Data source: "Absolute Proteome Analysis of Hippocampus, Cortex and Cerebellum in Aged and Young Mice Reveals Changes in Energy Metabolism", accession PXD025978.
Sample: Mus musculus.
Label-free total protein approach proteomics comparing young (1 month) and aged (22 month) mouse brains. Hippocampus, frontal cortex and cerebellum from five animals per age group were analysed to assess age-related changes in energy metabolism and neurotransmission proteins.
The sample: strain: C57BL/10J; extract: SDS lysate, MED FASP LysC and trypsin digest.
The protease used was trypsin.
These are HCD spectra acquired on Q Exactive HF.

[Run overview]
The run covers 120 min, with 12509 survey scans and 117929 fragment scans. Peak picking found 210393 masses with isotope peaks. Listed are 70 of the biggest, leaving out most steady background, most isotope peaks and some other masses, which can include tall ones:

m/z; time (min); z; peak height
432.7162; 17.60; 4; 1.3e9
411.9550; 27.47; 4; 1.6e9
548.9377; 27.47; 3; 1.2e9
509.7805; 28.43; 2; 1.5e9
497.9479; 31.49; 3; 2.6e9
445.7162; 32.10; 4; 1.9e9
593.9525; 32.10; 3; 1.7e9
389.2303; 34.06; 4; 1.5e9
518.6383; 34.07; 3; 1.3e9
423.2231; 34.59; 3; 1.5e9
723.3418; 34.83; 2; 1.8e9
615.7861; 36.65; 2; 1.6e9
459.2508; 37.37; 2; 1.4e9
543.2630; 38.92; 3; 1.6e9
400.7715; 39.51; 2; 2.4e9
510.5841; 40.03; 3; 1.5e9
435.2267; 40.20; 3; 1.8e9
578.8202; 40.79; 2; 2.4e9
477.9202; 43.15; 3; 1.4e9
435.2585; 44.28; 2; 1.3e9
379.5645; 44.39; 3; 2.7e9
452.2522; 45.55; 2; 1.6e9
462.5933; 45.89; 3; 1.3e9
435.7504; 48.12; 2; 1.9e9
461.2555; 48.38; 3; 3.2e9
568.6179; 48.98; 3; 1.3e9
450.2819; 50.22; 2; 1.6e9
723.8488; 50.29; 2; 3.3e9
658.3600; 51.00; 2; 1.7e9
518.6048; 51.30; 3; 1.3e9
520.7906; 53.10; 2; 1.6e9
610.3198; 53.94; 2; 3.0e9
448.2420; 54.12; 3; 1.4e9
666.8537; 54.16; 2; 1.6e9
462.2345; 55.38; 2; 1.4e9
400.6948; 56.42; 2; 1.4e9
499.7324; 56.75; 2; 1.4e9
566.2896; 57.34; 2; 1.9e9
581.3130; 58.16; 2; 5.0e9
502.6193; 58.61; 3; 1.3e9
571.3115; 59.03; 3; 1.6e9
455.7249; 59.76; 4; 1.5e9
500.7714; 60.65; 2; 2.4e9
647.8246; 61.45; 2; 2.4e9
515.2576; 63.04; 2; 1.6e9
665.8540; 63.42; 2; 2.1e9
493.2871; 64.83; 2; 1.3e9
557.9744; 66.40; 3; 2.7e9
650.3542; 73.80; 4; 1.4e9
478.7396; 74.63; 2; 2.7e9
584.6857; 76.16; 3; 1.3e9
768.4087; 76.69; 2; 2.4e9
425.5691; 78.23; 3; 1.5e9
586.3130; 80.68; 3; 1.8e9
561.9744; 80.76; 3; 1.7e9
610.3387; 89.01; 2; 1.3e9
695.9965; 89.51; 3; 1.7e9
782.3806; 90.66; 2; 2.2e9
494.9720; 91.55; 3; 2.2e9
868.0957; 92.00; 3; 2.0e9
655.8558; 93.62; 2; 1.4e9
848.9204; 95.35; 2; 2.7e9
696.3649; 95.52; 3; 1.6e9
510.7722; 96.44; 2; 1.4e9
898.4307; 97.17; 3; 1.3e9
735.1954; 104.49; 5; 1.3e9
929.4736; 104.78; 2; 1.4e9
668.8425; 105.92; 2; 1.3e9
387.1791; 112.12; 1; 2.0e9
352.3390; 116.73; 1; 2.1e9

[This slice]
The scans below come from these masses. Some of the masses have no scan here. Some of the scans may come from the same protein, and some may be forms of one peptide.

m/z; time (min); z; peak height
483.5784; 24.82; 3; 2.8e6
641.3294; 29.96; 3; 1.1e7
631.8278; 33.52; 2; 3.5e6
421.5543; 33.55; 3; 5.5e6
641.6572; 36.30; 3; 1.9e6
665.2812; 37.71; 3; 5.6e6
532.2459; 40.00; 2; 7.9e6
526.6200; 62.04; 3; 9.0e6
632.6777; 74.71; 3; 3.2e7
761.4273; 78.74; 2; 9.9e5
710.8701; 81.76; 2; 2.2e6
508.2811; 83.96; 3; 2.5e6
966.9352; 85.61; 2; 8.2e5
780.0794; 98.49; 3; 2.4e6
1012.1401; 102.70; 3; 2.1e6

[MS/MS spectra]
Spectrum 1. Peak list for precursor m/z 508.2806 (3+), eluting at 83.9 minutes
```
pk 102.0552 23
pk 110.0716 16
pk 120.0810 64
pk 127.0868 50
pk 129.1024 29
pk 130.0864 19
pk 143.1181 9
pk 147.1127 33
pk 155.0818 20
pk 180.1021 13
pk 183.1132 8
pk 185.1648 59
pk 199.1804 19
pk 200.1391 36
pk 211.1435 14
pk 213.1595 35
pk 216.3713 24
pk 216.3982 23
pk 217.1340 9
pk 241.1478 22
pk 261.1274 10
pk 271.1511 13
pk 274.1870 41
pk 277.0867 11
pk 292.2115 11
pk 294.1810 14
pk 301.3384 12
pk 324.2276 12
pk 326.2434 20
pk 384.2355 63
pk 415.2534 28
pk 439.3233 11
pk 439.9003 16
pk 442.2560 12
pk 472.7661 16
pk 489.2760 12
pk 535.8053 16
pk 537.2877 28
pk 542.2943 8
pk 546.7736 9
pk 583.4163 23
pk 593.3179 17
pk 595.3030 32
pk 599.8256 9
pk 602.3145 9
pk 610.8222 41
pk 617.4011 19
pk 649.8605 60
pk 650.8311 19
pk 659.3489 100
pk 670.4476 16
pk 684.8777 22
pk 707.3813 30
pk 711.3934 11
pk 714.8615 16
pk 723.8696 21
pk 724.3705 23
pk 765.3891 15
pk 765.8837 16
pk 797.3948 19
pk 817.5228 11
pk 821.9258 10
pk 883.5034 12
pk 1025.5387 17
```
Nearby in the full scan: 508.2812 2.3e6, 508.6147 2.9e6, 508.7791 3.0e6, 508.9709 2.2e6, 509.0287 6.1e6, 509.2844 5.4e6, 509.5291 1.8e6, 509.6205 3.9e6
Ions assigned: 102.0552 (immonium E) | 110.0716 (immonium H) | 120.0810 (immonium F) | 127.0868 (a2+) | 129.1024 (y1-H2O+) | 130.0864 (y1-NH3+) | 147.1127 (y1+) | 155.0818 (b2+) | 294.1810 (y2+) | 442.2560 (y7++) | 489.2760 (y13+++) | 599.8256 (y10++) | 617.4011 (y5+) | 684.8777 (y12++) | 883.5034 (y7+)
Suggested sequence: GPGLN[Deamidated]SIHEPLLFK
Posterior probability: 80%
Protein: Leucine-rich repeat-containing protein 4B (Lrrc4b, P0C192), if the peptide is right

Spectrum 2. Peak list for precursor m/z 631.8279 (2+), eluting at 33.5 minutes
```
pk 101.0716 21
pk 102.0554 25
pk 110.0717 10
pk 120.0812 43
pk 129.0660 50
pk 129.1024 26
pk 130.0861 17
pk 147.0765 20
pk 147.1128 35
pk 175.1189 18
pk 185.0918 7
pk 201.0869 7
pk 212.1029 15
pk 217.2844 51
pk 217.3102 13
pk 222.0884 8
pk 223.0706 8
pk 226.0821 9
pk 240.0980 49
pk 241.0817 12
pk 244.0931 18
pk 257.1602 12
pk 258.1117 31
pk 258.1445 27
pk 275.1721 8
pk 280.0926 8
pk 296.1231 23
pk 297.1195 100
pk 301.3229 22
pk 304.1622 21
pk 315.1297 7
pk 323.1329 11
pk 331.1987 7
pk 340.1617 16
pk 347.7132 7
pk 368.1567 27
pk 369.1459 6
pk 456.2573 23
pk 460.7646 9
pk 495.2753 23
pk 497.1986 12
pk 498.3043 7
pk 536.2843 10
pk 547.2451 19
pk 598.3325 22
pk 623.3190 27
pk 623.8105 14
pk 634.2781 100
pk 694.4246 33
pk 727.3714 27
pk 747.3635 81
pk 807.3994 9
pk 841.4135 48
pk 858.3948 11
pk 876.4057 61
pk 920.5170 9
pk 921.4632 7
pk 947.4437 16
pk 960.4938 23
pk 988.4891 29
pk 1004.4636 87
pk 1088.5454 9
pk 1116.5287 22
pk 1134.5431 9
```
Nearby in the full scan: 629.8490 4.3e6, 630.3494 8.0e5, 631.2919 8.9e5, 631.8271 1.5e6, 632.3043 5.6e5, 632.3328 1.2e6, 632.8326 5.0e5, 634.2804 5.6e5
Ions assigned: 101.0716 (immonium Q) | 102.0554 (immonium E) | 120.0812 (immonium F) | 129.1024 (y1-H2O+) | 130.0861 (y1-NH3+) | 147.1128 (y1+) | 257.1602 (y2-H2O+) | 258.1445 (y2-NH3+) | 275.1721 (y2+) | 297.1195 (internal AEN-H2O) | 315.1297 (internal AEN) | 456.2573 (b4+) | 536.2843 (y4+) | 598.3325 (b6+) | 623.3190 (precursor-NH3++) | 727.3714 (b7+) | 807.3994 (y7+) | 841.4135 (b8+) | 960.4938 (a9+) | 988.4891 (b9+) | 1088.5454 (y10-H2O+) | 1116.5287 (b10+)
Suggested sequence: RLADAAENFQK
Posterior probability: 99%
Protein: Voltage-dependent calcium channel subunit alpha-2/delta-2 (Cacna2d2, Q6PHS9)

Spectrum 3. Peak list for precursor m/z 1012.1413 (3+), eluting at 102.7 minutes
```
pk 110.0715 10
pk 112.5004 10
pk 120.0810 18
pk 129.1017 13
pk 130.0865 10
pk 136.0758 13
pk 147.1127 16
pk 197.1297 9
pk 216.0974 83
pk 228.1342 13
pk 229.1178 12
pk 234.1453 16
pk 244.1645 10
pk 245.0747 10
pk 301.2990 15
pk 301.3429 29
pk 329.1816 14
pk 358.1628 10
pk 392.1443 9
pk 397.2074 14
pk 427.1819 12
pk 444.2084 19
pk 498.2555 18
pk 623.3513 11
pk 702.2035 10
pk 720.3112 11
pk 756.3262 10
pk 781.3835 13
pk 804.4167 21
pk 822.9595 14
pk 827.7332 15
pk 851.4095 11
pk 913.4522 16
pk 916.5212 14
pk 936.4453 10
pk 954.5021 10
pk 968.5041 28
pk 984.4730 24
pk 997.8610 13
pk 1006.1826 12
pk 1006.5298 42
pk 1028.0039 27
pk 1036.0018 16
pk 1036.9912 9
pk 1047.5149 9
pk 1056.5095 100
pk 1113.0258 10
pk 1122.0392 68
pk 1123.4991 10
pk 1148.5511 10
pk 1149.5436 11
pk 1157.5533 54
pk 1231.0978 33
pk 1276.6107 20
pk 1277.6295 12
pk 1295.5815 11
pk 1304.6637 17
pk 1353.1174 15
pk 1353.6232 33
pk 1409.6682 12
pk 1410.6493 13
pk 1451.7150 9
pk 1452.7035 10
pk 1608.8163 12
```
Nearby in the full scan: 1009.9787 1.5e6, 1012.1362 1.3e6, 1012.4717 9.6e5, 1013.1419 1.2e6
Ions assigned: 120.0810 (immonium F) | 129.1017 (y1-H2O+) | 130.0865 (y1-NH3+) | 136.0758 (immonium Y) | 147.1127 (y1+) | 197.1297 (internal PV) | 216.0974 (b2+) | 228.1342 (internal NL) | 229.1178 (internal LD) | 234.1453 (y2+) | 245.0747 (internal DE) | 329.1816 (b3+) | 358.1628 (internal LDE) | 392.1443 (internal DEF) | 397.2074 (y3+) | 427.1819 (b4-NH3+) | 444.2084 (b4+) | 498.2555 (y4+) | 720.3112 (b6+) | 781.3835 (y6+) | 804.4167 (y14++) | 984.4730 (y18++) | 1028.0039 (y19++) | 1047.5149 (y20-H2O++) | 1056.5095 (y20++) | 1113.0258 (y21-H2O++) | 1122.0392 (y21++) | 1148.5511 (y22-H2O++) | 1157.5533 (y22++) | 1231.0978 (y23++) | 1295.5815 (y24++) | 1304.6637 (y11+) | 1353.1174 (y25++) | 1353.6232 (y25++ M+1) | 1409.6682 (y26++) | 1451.7150 (y12+)
Suggested sequence: TNLDEFAMGSGSTDGVFGPVRNPWTYSK selected as M+1
Posterior probability: 99%
Protein: Glutamyl-tRNA(Gln) amidotransferase subunit A, mitochondrial (Qrsl1, Q9CZN8)

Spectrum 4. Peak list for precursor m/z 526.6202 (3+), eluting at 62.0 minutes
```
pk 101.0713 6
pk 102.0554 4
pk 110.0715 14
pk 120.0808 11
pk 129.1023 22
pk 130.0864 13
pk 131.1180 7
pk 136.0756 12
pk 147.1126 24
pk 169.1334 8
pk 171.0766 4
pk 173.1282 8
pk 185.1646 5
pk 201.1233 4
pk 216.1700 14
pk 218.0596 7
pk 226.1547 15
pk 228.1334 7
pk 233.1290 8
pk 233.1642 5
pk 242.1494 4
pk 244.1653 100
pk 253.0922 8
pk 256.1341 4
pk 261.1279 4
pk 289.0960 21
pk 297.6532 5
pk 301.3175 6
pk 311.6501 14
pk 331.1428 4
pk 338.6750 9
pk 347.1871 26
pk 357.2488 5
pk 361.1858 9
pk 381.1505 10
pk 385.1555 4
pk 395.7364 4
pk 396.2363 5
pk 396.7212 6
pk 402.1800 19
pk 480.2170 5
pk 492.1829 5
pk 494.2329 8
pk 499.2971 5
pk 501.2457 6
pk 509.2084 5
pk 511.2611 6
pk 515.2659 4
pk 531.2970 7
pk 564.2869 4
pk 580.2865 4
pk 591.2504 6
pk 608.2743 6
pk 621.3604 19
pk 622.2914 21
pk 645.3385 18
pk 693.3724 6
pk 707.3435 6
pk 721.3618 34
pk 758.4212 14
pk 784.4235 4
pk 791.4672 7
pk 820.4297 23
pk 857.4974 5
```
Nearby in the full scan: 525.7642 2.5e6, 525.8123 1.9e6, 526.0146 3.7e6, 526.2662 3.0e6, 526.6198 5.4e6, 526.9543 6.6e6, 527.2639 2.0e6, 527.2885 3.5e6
Ions assigned: 101.0713 (immonium Q) | 110.0715 (immonium H) | 129.1023 (y1-H2O+) | 130.0864 (y1-NH3+) | 147.1126 (y1+) | 218.0596 (internal NC) | 226.1547 (y2-H2O+) | 228.1334 (internal QV) | 242.1494 (b2+) | 244.1653 (y2+) | 253.0922 (internal DH) | 289.0960 (internal NCA) | 311.6501 (b5++) | 331.1428 (internal INC) | 357.2488 (y3+) | 361.1858 (b6++) | 381.1505 (internal QDH) | 402.1800 (internal INCA) | 480.2170 (internal DHQV) | 494.2329 (b4+) | 509.2084 (internal QDHQ) | 531.2970 (y5+) | 622.2914 (b5+) | 645.3385 (y6+) | 721.3618 (b6+) | 758.4212 (y7+) | 820.4297 (b7+) | 857.4974 (y8+)
Suggested sequence: IQDHQVVINCAIPK
Posterior probability: 99%
Protein: Protein enabled homolog (Enah, Q03173)

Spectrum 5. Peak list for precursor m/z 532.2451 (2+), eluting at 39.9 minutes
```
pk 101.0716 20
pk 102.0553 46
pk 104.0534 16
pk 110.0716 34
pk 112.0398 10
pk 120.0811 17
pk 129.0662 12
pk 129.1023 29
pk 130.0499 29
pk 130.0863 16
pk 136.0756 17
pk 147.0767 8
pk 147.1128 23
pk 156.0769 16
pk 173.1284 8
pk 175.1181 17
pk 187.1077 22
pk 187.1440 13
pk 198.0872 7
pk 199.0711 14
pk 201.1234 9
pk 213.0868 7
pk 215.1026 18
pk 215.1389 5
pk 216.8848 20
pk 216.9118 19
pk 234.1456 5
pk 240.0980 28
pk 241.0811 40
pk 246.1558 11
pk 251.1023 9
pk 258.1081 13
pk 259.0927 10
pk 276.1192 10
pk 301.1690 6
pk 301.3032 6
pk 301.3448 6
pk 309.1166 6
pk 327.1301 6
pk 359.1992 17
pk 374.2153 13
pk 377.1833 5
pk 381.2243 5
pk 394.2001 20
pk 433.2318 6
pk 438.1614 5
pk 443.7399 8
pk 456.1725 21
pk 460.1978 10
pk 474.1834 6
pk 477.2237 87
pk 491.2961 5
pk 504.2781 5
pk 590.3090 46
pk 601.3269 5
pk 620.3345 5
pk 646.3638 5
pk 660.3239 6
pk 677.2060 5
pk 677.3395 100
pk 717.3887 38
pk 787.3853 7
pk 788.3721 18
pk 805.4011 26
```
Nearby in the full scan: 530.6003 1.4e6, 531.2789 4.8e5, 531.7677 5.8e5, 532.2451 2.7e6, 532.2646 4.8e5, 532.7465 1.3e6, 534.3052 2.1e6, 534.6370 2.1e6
Ions assigned: 101.0716 (immonium Q) | 102.0553 (a1+) | 130.0499 (b1+) | 173.1284 (internal SI-CO) | 175.1181 (y1+) | 201.1234 (internal SI) | 240.0980 (internal EQ-H2O) | 241.0811 (b2-H2O+) | 246.1558 (y2+) | 258.1081 (internal EQ) | 259.0927 (b2+) | 374.2153 (y3+) | 394.2001 (y7-H2O++) | 456.1725 (b4-H2O+) | 460.1978 (y4-NH3+) | 474.1834 (b4+) | 477.2237 (y4+) | 590.3090 (y5+) | 677.3395 (y6+) | 787.3853 (y7-H2O+) | 788.3721 (y7-NH3+) | 805.4011 (y7+)
Suggested sequence: [Acetyl]-SEQSICQAR
Posterior probability: 99%
Protein: Protein enabled homolog (Enah, Q03173) (or a close relative)

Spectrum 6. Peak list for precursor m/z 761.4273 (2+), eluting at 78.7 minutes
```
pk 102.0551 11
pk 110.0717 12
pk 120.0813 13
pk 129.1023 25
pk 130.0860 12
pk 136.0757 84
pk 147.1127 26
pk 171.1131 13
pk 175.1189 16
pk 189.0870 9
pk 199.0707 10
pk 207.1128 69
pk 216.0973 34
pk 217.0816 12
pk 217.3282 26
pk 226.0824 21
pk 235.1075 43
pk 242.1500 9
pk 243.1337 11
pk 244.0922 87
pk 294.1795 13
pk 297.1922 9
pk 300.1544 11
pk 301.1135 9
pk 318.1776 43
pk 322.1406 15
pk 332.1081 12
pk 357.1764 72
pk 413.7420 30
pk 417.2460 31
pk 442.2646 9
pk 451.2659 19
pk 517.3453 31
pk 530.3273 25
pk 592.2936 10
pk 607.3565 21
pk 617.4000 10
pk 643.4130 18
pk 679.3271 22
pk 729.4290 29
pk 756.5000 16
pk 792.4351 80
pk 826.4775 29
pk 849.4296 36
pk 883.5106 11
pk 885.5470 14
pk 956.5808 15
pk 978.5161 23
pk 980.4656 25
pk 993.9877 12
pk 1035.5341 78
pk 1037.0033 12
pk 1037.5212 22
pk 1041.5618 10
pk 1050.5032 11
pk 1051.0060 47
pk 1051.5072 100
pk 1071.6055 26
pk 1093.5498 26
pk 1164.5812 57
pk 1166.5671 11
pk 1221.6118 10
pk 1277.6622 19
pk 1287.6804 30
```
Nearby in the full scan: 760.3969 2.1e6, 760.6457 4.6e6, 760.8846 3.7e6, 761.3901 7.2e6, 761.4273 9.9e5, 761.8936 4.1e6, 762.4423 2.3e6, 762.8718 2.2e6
Ions assigned: 102.0551 (immonium E) | 110.0717 (immonium H) | 120.0813 (immonium F) | 129.1023 (y1-H2O+) | 130.0860 (y1-NH3+) | 147.1127 (y1+) | 294.1795 (y2+) | 617.4000 (y5+) | 729.4290 (y6-NH3+) | 883.5106 (y7+)
Suggested sequence: GPGLNSIHEPLLFK
Posterior probability: 90%
Protein: Leucine-rich repeat-containing protein 4B (Lrrc4b, P0C192)
Looks chimeric with: ADIGIAMGISGSDVSK [z=2] - 300.1544 (b3+) | 357.1764 (b4+) | 592.2936 (y6+) | 679.3271 (y7+) | 849.4296 (y9+) | 980.4656 (y10+) | 1051.5072 (y11+) | 1221.6118 (y13+)

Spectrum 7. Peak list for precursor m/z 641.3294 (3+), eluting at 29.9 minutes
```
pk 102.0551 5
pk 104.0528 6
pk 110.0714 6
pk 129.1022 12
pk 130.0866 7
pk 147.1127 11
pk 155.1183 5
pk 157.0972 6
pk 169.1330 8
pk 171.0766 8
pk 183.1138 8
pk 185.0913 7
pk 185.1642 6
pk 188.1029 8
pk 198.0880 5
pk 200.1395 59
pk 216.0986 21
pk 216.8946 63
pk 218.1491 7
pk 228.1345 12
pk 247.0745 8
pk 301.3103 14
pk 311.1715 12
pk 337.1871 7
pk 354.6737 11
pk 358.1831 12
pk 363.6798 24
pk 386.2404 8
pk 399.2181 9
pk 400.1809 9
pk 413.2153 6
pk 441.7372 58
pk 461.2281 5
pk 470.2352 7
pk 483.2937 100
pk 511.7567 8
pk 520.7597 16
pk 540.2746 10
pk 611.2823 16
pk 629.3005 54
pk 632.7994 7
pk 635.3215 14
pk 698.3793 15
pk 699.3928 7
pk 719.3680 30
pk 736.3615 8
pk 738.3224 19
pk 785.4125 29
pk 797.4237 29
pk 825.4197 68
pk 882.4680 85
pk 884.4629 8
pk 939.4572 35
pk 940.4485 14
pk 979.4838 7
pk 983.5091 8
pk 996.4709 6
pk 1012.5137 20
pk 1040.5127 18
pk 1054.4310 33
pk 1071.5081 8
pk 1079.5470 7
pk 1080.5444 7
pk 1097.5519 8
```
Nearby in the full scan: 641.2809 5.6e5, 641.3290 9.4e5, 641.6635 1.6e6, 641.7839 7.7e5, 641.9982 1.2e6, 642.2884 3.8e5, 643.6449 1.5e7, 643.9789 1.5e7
Ions assigned: 129.1022 (y1-H2O+) | 130.0866 (y1-NH3+) | 147.1127 (y1+) | 157.0972 (internal PS-CO) | 185.0913 (internal PS) | 188.1029 (internal NT-CO) | 198.0880 (internal NT-H2O) | 200.1395 (y2-H2O+) | 216.0986 (internal NT) | 218.1491 (y2+) | 311.1715 (internal PVN) | 337.1871 (internal PPAA) | 354.6737 (b7-H2O++) | 358.1831 (b3+) | 363.6798 (b7++) | 386.2404 (y4+) | 400.1809 (internal NTPS) | 413.2153 (b8++) | 441.7372 (y9++) | 461.2281 (b9-H2O++) | 470.2352 (b9++) | 483.2937 (y5+) | 511.7567 (b10-H2O++) | 520.7597 (b10++) | 540.2746 (y11-H2O++) | 611.2823 (b6-H2O+) | 629.3005 (b6+) | 635.3215 (precursor-H2O+++) | 698.3793 (y7+) | 785.4125 (y8+) | 797.4237 (a8+) | 825.4197 (b8+) | 882.4680 (y9+) | 939.4572 (b9+) | 983.5091 (y10+) | 1012.5137 (a10+) | 1040.5127 (b10+) | 1079.5470 (y11-H2O+) | 1080.5444 (y11-H2O+ M+1) | 1097.5519 (y11+)
Suggested sequence: NSRPSSPVNTPSSQPPAAK
Posterior probability: 99%
Protein: Protein enabled homolog (Enah, Q03173)

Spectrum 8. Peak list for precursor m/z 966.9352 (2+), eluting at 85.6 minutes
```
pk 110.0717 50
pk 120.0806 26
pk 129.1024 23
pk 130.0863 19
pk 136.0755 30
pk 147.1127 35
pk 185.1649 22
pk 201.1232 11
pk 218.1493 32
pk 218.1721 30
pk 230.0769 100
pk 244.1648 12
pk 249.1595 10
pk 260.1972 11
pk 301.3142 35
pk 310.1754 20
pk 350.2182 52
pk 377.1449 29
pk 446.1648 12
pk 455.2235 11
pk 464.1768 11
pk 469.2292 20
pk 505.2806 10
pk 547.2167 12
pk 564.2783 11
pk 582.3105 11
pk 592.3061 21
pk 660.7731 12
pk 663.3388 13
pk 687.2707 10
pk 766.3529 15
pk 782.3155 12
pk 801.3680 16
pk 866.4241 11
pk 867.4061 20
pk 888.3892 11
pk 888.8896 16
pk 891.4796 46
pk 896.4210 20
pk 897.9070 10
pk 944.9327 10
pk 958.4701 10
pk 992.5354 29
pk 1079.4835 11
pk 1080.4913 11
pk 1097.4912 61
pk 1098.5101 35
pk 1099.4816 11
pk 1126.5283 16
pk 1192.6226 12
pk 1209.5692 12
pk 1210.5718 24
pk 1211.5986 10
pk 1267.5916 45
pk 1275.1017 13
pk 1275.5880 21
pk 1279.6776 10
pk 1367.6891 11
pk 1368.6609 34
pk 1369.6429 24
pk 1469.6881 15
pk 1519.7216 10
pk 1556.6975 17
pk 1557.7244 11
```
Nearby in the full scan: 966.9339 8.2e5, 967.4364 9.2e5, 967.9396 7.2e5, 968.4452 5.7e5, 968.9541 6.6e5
Ions assigned: 120.0806 (immonium F) | 129.1024 (y1-H2O+) | 130.0863 (y1-NH3+) | 147.1127 (y1+) | 230.0769 (b2+) | 260.1972 (y2+) | 377.1449 (b3+) | 446.1648 (b4-H2O+) | 464.1768 (b4+) | 505.2806 (y4+) | 547.2167 (b5-H2O+) | 592.3061 (y5+) | 663.3388 (y6+) | 766.3529 (y7+) | 867.4061 (y8+) | 1079.4835 (y10-H2O+) | 1080.4913 (y10-H2O+ M+1) | 1097.4912 (y10+) | 1210.5718 (y11+) | 1267.5916 (y12+) | 1368.6609 (y13+) | 1469.6881 (y14+)
Suggested sequence: DNFSTTGIETTCASNMLK
Posterior probability: 99%
Protein: Glutamyl-tRNA(Gln) amidotransferase subunit A, mitochondrial (Qrsl1, Q9CZN8)

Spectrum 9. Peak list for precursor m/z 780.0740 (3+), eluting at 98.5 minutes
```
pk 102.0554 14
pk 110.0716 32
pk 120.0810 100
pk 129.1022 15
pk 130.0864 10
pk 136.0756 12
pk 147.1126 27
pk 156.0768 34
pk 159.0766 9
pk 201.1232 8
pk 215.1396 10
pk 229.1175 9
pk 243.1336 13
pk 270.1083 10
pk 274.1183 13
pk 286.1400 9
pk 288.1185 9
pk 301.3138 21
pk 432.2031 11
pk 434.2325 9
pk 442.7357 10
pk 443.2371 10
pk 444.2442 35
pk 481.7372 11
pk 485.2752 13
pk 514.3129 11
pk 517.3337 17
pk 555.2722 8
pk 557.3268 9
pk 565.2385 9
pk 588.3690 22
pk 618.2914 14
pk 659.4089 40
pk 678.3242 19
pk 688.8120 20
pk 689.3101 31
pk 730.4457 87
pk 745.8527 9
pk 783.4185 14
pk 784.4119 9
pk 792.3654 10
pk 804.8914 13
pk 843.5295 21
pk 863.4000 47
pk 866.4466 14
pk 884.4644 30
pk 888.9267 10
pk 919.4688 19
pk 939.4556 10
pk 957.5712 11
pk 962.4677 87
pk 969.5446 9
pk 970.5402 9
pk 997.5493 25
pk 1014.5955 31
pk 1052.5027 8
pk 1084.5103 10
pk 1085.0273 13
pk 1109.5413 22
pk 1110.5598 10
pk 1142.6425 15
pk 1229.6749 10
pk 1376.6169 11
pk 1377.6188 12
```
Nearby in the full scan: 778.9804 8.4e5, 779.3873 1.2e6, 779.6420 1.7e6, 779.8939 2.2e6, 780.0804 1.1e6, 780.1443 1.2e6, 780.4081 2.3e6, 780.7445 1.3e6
Ions assigned: 102.0554 (immonium E) | 120.0810 (immonium F) | 129.1022 (y1-H2O+) | 130.0864 (y1-NH3+) | 136.0756 (immonium Y) | 147.1126 (y1+) | 481.7372 (y7++) | 485.2752 (b5+) | 962.4677 (y7+)
Suggested sequence: ILSGNFFLLKENYENYFVK
Posterior probability: 60%
Protein: Glutamyl-tRNA(Gln) amidotransferase subunit A, mitochondrial (Qrsl1, Q9CZN8), if the peptide is right

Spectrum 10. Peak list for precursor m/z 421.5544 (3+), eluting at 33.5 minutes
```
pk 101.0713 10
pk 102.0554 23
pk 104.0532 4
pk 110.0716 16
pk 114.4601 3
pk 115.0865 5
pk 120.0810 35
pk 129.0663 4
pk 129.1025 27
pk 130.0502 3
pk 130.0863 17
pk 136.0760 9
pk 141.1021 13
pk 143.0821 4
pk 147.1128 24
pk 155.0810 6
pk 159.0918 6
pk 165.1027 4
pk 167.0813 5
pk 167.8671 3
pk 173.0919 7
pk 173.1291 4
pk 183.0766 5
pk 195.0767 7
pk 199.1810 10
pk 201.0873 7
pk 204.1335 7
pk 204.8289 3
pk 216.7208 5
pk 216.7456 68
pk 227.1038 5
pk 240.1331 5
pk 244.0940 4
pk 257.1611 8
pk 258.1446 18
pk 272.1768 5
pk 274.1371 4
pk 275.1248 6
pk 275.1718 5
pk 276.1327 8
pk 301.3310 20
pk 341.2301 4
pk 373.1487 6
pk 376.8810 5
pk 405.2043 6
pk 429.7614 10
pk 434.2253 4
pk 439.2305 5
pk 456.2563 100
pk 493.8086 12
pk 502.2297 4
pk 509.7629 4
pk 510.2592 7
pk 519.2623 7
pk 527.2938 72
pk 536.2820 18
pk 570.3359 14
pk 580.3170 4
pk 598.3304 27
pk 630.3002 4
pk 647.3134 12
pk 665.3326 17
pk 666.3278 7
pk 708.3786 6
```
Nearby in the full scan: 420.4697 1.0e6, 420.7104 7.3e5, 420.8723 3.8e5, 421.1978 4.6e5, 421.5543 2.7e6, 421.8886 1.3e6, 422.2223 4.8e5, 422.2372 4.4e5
The same neutral mass as scan 2, in a different charge state and at about the same time. Recurring here: scan 2's b4+, b6+, y1+, y2+ and y4+.
Ions assigned: 101.0713 (immonium Q) | 102.0554 (immonium E) | 115.0865 (internal AA-CO) | 120.0810 (immonium F) | 129.1025 (y1-H2O+) | 130.0863 (y1-NH3+) | 143.0821 (internal AA) | 147.1128 (y1+) | 173.0919 (internal AE-CO) | 183.0766 (internal AE-H2O) | 201.0873 (internal AE) | 244.0940 (internal EN) | 257.1611 (y2-H2O+) | 258.1446 (y2-NH3+) | 275.1718 (y2+) | 276.1327 (internal FQ) | 341.2301 (b3+) | 439.2305 (b4-NH3+) | 456.2563 (b4+) | 527.2938 (b5+) | 536.2820 (y4+) | 570.3359 (a6+) | 580.3170 (b6-H2O+) | 598.3304 (b6+) | 647.3134 (y5-H2O+)
Suggested sequence: RLADAAENFQK
Posterior probability: 99%
Protein: Voltage-dependent calcium channel subunit alpha-2/delta-2 (Cacna2d2, Q6PHS9)

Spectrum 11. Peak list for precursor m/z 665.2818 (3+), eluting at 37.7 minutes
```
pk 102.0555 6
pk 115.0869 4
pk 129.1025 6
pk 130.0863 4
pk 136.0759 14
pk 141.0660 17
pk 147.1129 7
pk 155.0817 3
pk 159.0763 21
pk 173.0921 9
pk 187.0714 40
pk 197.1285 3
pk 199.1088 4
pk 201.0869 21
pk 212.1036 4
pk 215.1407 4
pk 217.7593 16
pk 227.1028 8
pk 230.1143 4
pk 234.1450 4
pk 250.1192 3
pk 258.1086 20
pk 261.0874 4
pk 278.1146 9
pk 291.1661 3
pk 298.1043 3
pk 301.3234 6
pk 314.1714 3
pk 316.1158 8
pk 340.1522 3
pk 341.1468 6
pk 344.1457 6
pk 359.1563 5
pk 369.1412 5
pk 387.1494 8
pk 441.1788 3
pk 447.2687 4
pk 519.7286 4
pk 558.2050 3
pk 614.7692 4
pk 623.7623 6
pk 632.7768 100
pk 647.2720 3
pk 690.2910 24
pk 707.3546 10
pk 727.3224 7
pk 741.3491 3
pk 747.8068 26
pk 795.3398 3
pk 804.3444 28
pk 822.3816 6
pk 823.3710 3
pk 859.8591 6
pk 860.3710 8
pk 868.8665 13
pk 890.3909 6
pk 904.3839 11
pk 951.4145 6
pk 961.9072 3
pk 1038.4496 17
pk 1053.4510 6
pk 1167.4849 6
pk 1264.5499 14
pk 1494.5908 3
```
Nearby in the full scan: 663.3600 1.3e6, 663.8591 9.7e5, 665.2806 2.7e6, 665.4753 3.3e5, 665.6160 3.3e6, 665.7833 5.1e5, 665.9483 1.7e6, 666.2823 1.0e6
Ions assigned: 102.0555 (immonium E) | 129.1025 (y1-H2O+) | 130.0863 (y1-NH3+) | 147.1129 (y1+) | 159.0763 (a2+) | 173.0921 (internal AE-CO) | 187.0714 (b2+) | 199.1088 (internal PE-CO) | 201.0869 (internal AE) | 227.1028 (internal PE) | 230.1143 (a3+) | 234.1450 (y2+) | 258.1086 (b3+) | 291.1661 (y3+) | 298.1043 (internal DAE-H2O) | 314.1714 (internal AEL) | 316.1158 (internal DAE) | 344.1457 (internal LDD) | 359.1563 (a4+) | 369.1412 (b4-H2O+) | 387.1494 (b4+) | 447.2687 (y4+) | 519.7286 (y9++) | 558.2050 (internal PESED) | 623.7623 (y11-H2O++) | 632.7768 (y11++) | 690.2910 (y12++) | 707.3546 (y6+) | 747.8068 (y13++) | 795.3398 (y14-H2O++) | 804.3444 (y14++) | 822.3816 (y7+) | 859.8591 (y15-H2O++) | 868.8665 (y15++) | 904.3839 (y16++) | 951.4145 (y8+) | 961.9072 (y17++) | 1038.4496 (y9+) | 1167.4849 (y10+) | 1264.5499 (y11+) | 1494.5908 (y13+)
Suggested sequence: ADAELDDPESEDMERGSK
Posterior probability: 99%
Protein: Voltage-dependent calcium channel subunit alpha-2/delta-2 (Cacna2d2, Q6PHS9)
Looks chimeric with: YNYYYNTDSK [z=2] - 278.1146 (b2+) | 441.1788 (b3+) | 727.3224 (y6+) | 890.3909 (y7+) | 1053.4510 (y8+)

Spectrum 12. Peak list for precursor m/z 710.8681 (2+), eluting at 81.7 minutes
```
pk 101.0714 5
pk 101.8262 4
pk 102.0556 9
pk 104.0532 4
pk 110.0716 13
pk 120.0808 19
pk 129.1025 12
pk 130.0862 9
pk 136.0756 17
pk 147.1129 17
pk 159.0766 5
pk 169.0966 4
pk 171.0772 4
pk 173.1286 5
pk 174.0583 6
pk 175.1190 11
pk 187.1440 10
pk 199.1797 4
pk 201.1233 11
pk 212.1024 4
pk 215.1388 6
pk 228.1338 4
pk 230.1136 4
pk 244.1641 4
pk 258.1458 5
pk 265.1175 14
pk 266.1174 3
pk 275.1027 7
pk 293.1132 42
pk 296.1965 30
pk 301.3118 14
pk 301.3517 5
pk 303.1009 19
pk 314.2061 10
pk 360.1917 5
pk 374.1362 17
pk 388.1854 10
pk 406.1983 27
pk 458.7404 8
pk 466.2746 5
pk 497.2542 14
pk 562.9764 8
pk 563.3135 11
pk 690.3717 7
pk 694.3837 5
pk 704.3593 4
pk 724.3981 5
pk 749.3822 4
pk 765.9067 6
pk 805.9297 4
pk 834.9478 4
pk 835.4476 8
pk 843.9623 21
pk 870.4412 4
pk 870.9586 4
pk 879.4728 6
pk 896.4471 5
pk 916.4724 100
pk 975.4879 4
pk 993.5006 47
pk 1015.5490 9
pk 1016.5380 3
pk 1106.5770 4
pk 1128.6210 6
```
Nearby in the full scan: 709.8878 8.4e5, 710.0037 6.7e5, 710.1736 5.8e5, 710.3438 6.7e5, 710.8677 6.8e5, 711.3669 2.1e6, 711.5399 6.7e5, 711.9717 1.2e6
Ions assigned: 102.0556 (a1+) | 136.0756 (immonium Y) | 175.1190 (y1+) | 265.1175 (a2+) | 275.1027 (b2-H2O+) | 293.1132 (b2+) | 388.1854 (b3-H2O+) | 406.1983 (b3+) | 458.7404 (y8++) | 690.3717 (y6+) | 916.4724 (y8+) | 1015.5490 (y9+) | 1128.6210 (y10+)
Suggested sequence: EYLVPELSSEVR
Posterior probability: 90%
Protein: Glutamyl-tRNA(Gln) amidotransferase subunit A, mitochondrial (Qrsl1, Q9CZN8)

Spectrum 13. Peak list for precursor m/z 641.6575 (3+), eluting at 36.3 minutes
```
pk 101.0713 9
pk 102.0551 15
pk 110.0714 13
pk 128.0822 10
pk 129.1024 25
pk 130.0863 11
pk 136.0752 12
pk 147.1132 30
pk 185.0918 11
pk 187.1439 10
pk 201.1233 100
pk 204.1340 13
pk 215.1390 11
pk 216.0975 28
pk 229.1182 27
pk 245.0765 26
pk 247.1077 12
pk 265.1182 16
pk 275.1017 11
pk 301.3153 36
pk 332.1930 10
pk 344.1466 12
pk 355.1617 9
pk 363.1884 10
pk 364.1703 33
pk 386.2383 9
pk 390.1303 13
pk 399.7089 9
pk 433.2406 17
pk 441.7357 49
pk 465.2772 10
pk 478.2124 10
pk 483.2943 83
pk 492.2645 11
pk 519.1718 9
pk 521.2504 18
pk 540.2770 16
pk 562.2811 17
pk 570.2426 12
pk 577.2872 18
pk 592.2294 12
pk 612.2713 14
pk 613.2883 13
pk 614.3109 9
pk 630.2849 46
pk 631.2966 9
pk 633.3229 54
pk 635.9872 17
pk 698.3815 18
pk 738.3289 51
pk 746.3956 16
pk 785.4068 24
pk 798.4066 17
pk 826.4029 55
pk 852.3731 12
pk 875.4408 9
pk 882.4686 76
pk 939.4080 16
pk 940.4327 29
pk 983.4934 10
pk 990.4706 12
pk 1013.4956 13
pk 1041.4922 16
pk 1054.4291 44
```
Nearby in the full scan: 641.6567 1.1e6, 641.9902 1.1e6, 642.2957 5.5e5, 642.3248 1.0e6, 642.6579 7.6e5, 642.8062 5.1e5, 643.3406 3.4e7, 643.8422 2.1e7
Relative to scan 7, this peptide measures about 0.98 Da heavier. The peaks in common include that scan's y1+, y4+, y5+, y7+, y8+, y9+ and y9++. Moved by the same mass, divided by the ion's charge: scan 7's b6+ to 630.2849, b7++ to 364.1703, b8+ to 826.4029, b9+ to 940.4327, b10+ to 1041.4922.
Ions assigned: 101.0713 (immonium Q) | 129.1024 (y1-H2O+) | 130.0863 (y1-NH3+) | 147.1132 (y1+) | 185.0918 (internal PS) | 201.1233 (y2-NH3+) | 216.0975 (internal NT) | 355.1617 (b7-H2O++) | 364.1703 (b7++) | 386.2383 (y4+) | 441.7357 (y9++) | 483.2943 (y5+) | 492.2645 (y10++) | 521.2504 (b10++) | 540.2770 (y11-H2O++) | 612.2713 (b6-H2O+) | 613.2883 (b12++) | 630.2849 (b6+) | 635.9872 (precursor-NH3+++) | 698.3815 (y7+) | 785.4068 (y8+) | 798.4066 (a8+) | 826.4029 (b8+) | 882.4686 (y9+) | 940.4327 (b9+) | 1013.4956 (a10+) | 1041.4922 (b10+)
Suggested sequence: N[Deamidated]SRPSSPVNTPSSQPPAAK
Posterior probability: 95%
Protein: Protein enabled homolog (Enah, Q03173)

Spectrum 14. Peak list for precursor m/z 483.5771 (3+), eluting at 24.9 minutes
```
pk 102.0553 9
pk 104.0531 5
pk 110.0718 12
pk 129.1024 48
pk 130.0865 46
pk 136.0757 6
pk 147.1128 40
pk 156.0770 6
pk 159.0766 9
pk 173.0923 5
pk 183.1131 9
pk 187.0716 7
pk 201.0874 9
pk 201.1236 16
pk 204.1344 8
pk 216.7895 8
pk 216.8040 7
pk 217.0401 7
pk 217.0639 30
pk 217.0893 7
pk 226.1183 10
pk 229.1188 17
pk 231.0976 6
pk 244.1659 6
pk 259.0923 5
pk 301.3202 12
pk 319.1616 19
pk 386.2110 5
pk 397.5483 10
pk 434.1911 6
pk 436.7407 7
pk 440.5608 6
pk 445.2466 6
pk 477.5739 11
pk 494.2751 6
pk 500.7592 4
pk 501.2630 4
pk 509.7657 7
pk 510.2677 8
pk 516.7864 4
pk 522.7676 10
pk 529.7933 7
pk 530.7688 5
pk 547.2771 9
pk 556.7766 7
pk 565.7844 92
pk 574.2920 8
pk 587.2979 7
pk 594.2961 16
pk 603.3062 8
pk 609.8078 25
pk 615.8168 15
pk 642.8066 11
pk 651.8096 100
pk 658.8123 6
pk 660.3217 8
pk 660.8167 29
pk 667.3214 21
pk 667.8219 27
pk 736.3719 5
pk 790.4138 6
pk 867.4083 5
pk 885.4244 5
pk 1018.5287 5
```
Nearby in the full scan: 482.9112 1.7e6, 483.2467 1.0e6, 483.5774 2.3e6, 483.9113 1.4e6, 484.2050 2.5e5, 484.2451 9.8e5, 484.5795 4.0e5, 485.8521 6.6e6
Ions assigned: 102.0553 (a1+) | 104.0531 (immonium M) | 129.1024 (y1-H2O+) | 130.0865 (y1-NH3+) | 147.1128 (y1+) | 201.1236 (internal ID-CO) | 229.1188 (internal ID) | 231.0976 (a2+) | 259.0923 (b2+) | 319.1616 (y3+) | 386.2110 (b6++) | 397.5483 (y10+++) | 434.1911 (y4+) | 440.5608 (y11+++) | 477.5739 (precursor-H2O+++) | 510.2677 (b4-H2O+) | 530.7688 (y9-NH3++) | 547.2771 (y5+) | 556.7766 (b9-H2O++) | 565.7844 (b9++) | 594.2961 (b10++) | 642.8066 (b11-H2O++) | 651.8096 (b11++) | 885.4244 (b7-NH3+)
Suggested sequence: EEIRRSMIDGDK
Posterior probability: 99%
Protein: Voltage-dependent calcium channel subunit alpha-2/delta-2 (Cacna2d2, Q6PHS9)

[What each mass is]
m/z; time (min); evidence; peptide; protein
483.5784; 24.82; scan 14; EEIRRSMIDGDK; Cacna2d2
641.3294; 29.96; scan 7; NSRPSSPVNTPSSQPPAAK; Enah
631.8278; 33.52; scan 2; RLADAAENFQK; Cacna2d2
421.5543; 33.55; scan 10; RLADAAENFQK; Cacna2d2
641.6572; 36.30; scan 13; N[Deamidated]SRPSSPVNTPSSQPPAAK; Enah
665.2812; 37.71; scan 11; ADAELDDPESEDMERGSK; Cacna2d2
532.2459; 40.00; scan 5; [Acetyl]-SEQSICQAR; Enah (or a close relative)
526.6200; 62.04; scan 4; IQDHQVVINCAIPK; Enah
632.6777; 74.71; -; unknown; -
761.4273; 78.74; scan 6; GPGLNSIHEPLLFK; Lrrc4b
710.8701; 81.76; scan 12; EYLVPELSSEVR; Qrsl1
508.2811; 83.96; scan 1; GPGLN[Deamidated]SIHEPLLFK (uncertain); Lrrc4b, if the peptide is right
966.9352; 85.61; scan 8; DNFSTTGIETTCASNMLK; Qrsl1
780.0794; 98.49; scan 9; ILSGNFFLLKENYENYFVK (uncertain); Qrsl1, if the peptide is right
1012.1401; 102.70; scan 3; TNLDEFAMGSGSTDGVFGPVRNPWTYSK selected as M+1; Qrsl1

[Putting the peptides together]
- Scans 2, 10, 11 and 14: 3 peptides of Voltage-dependent calcium channel subunit alpha-2/delta-2 (Cacna2d2, Q6PHS9). These scans cover residues 139-149, 169-186 and 593-604 of its 1154 residues.
- Scans 3, 8 and 12: 3 peptides of Glutamyl-tRNA(Gln) amidotransferase subunit A, mitochondrial (Qrsl1, Q9CZN8). These scans cover residues 77-94, 119-146 and 280-291 of its 525 residues. Scan 9 may belong here too.
- Scans 4, 5, 7 and 13: 3 peptides of Protein enabled homolog (Enah, Q03173). These scans cover residues 2-10, 53-66 and 350-368 of its 802 residues. 1 of the peptides could also come from a close relative.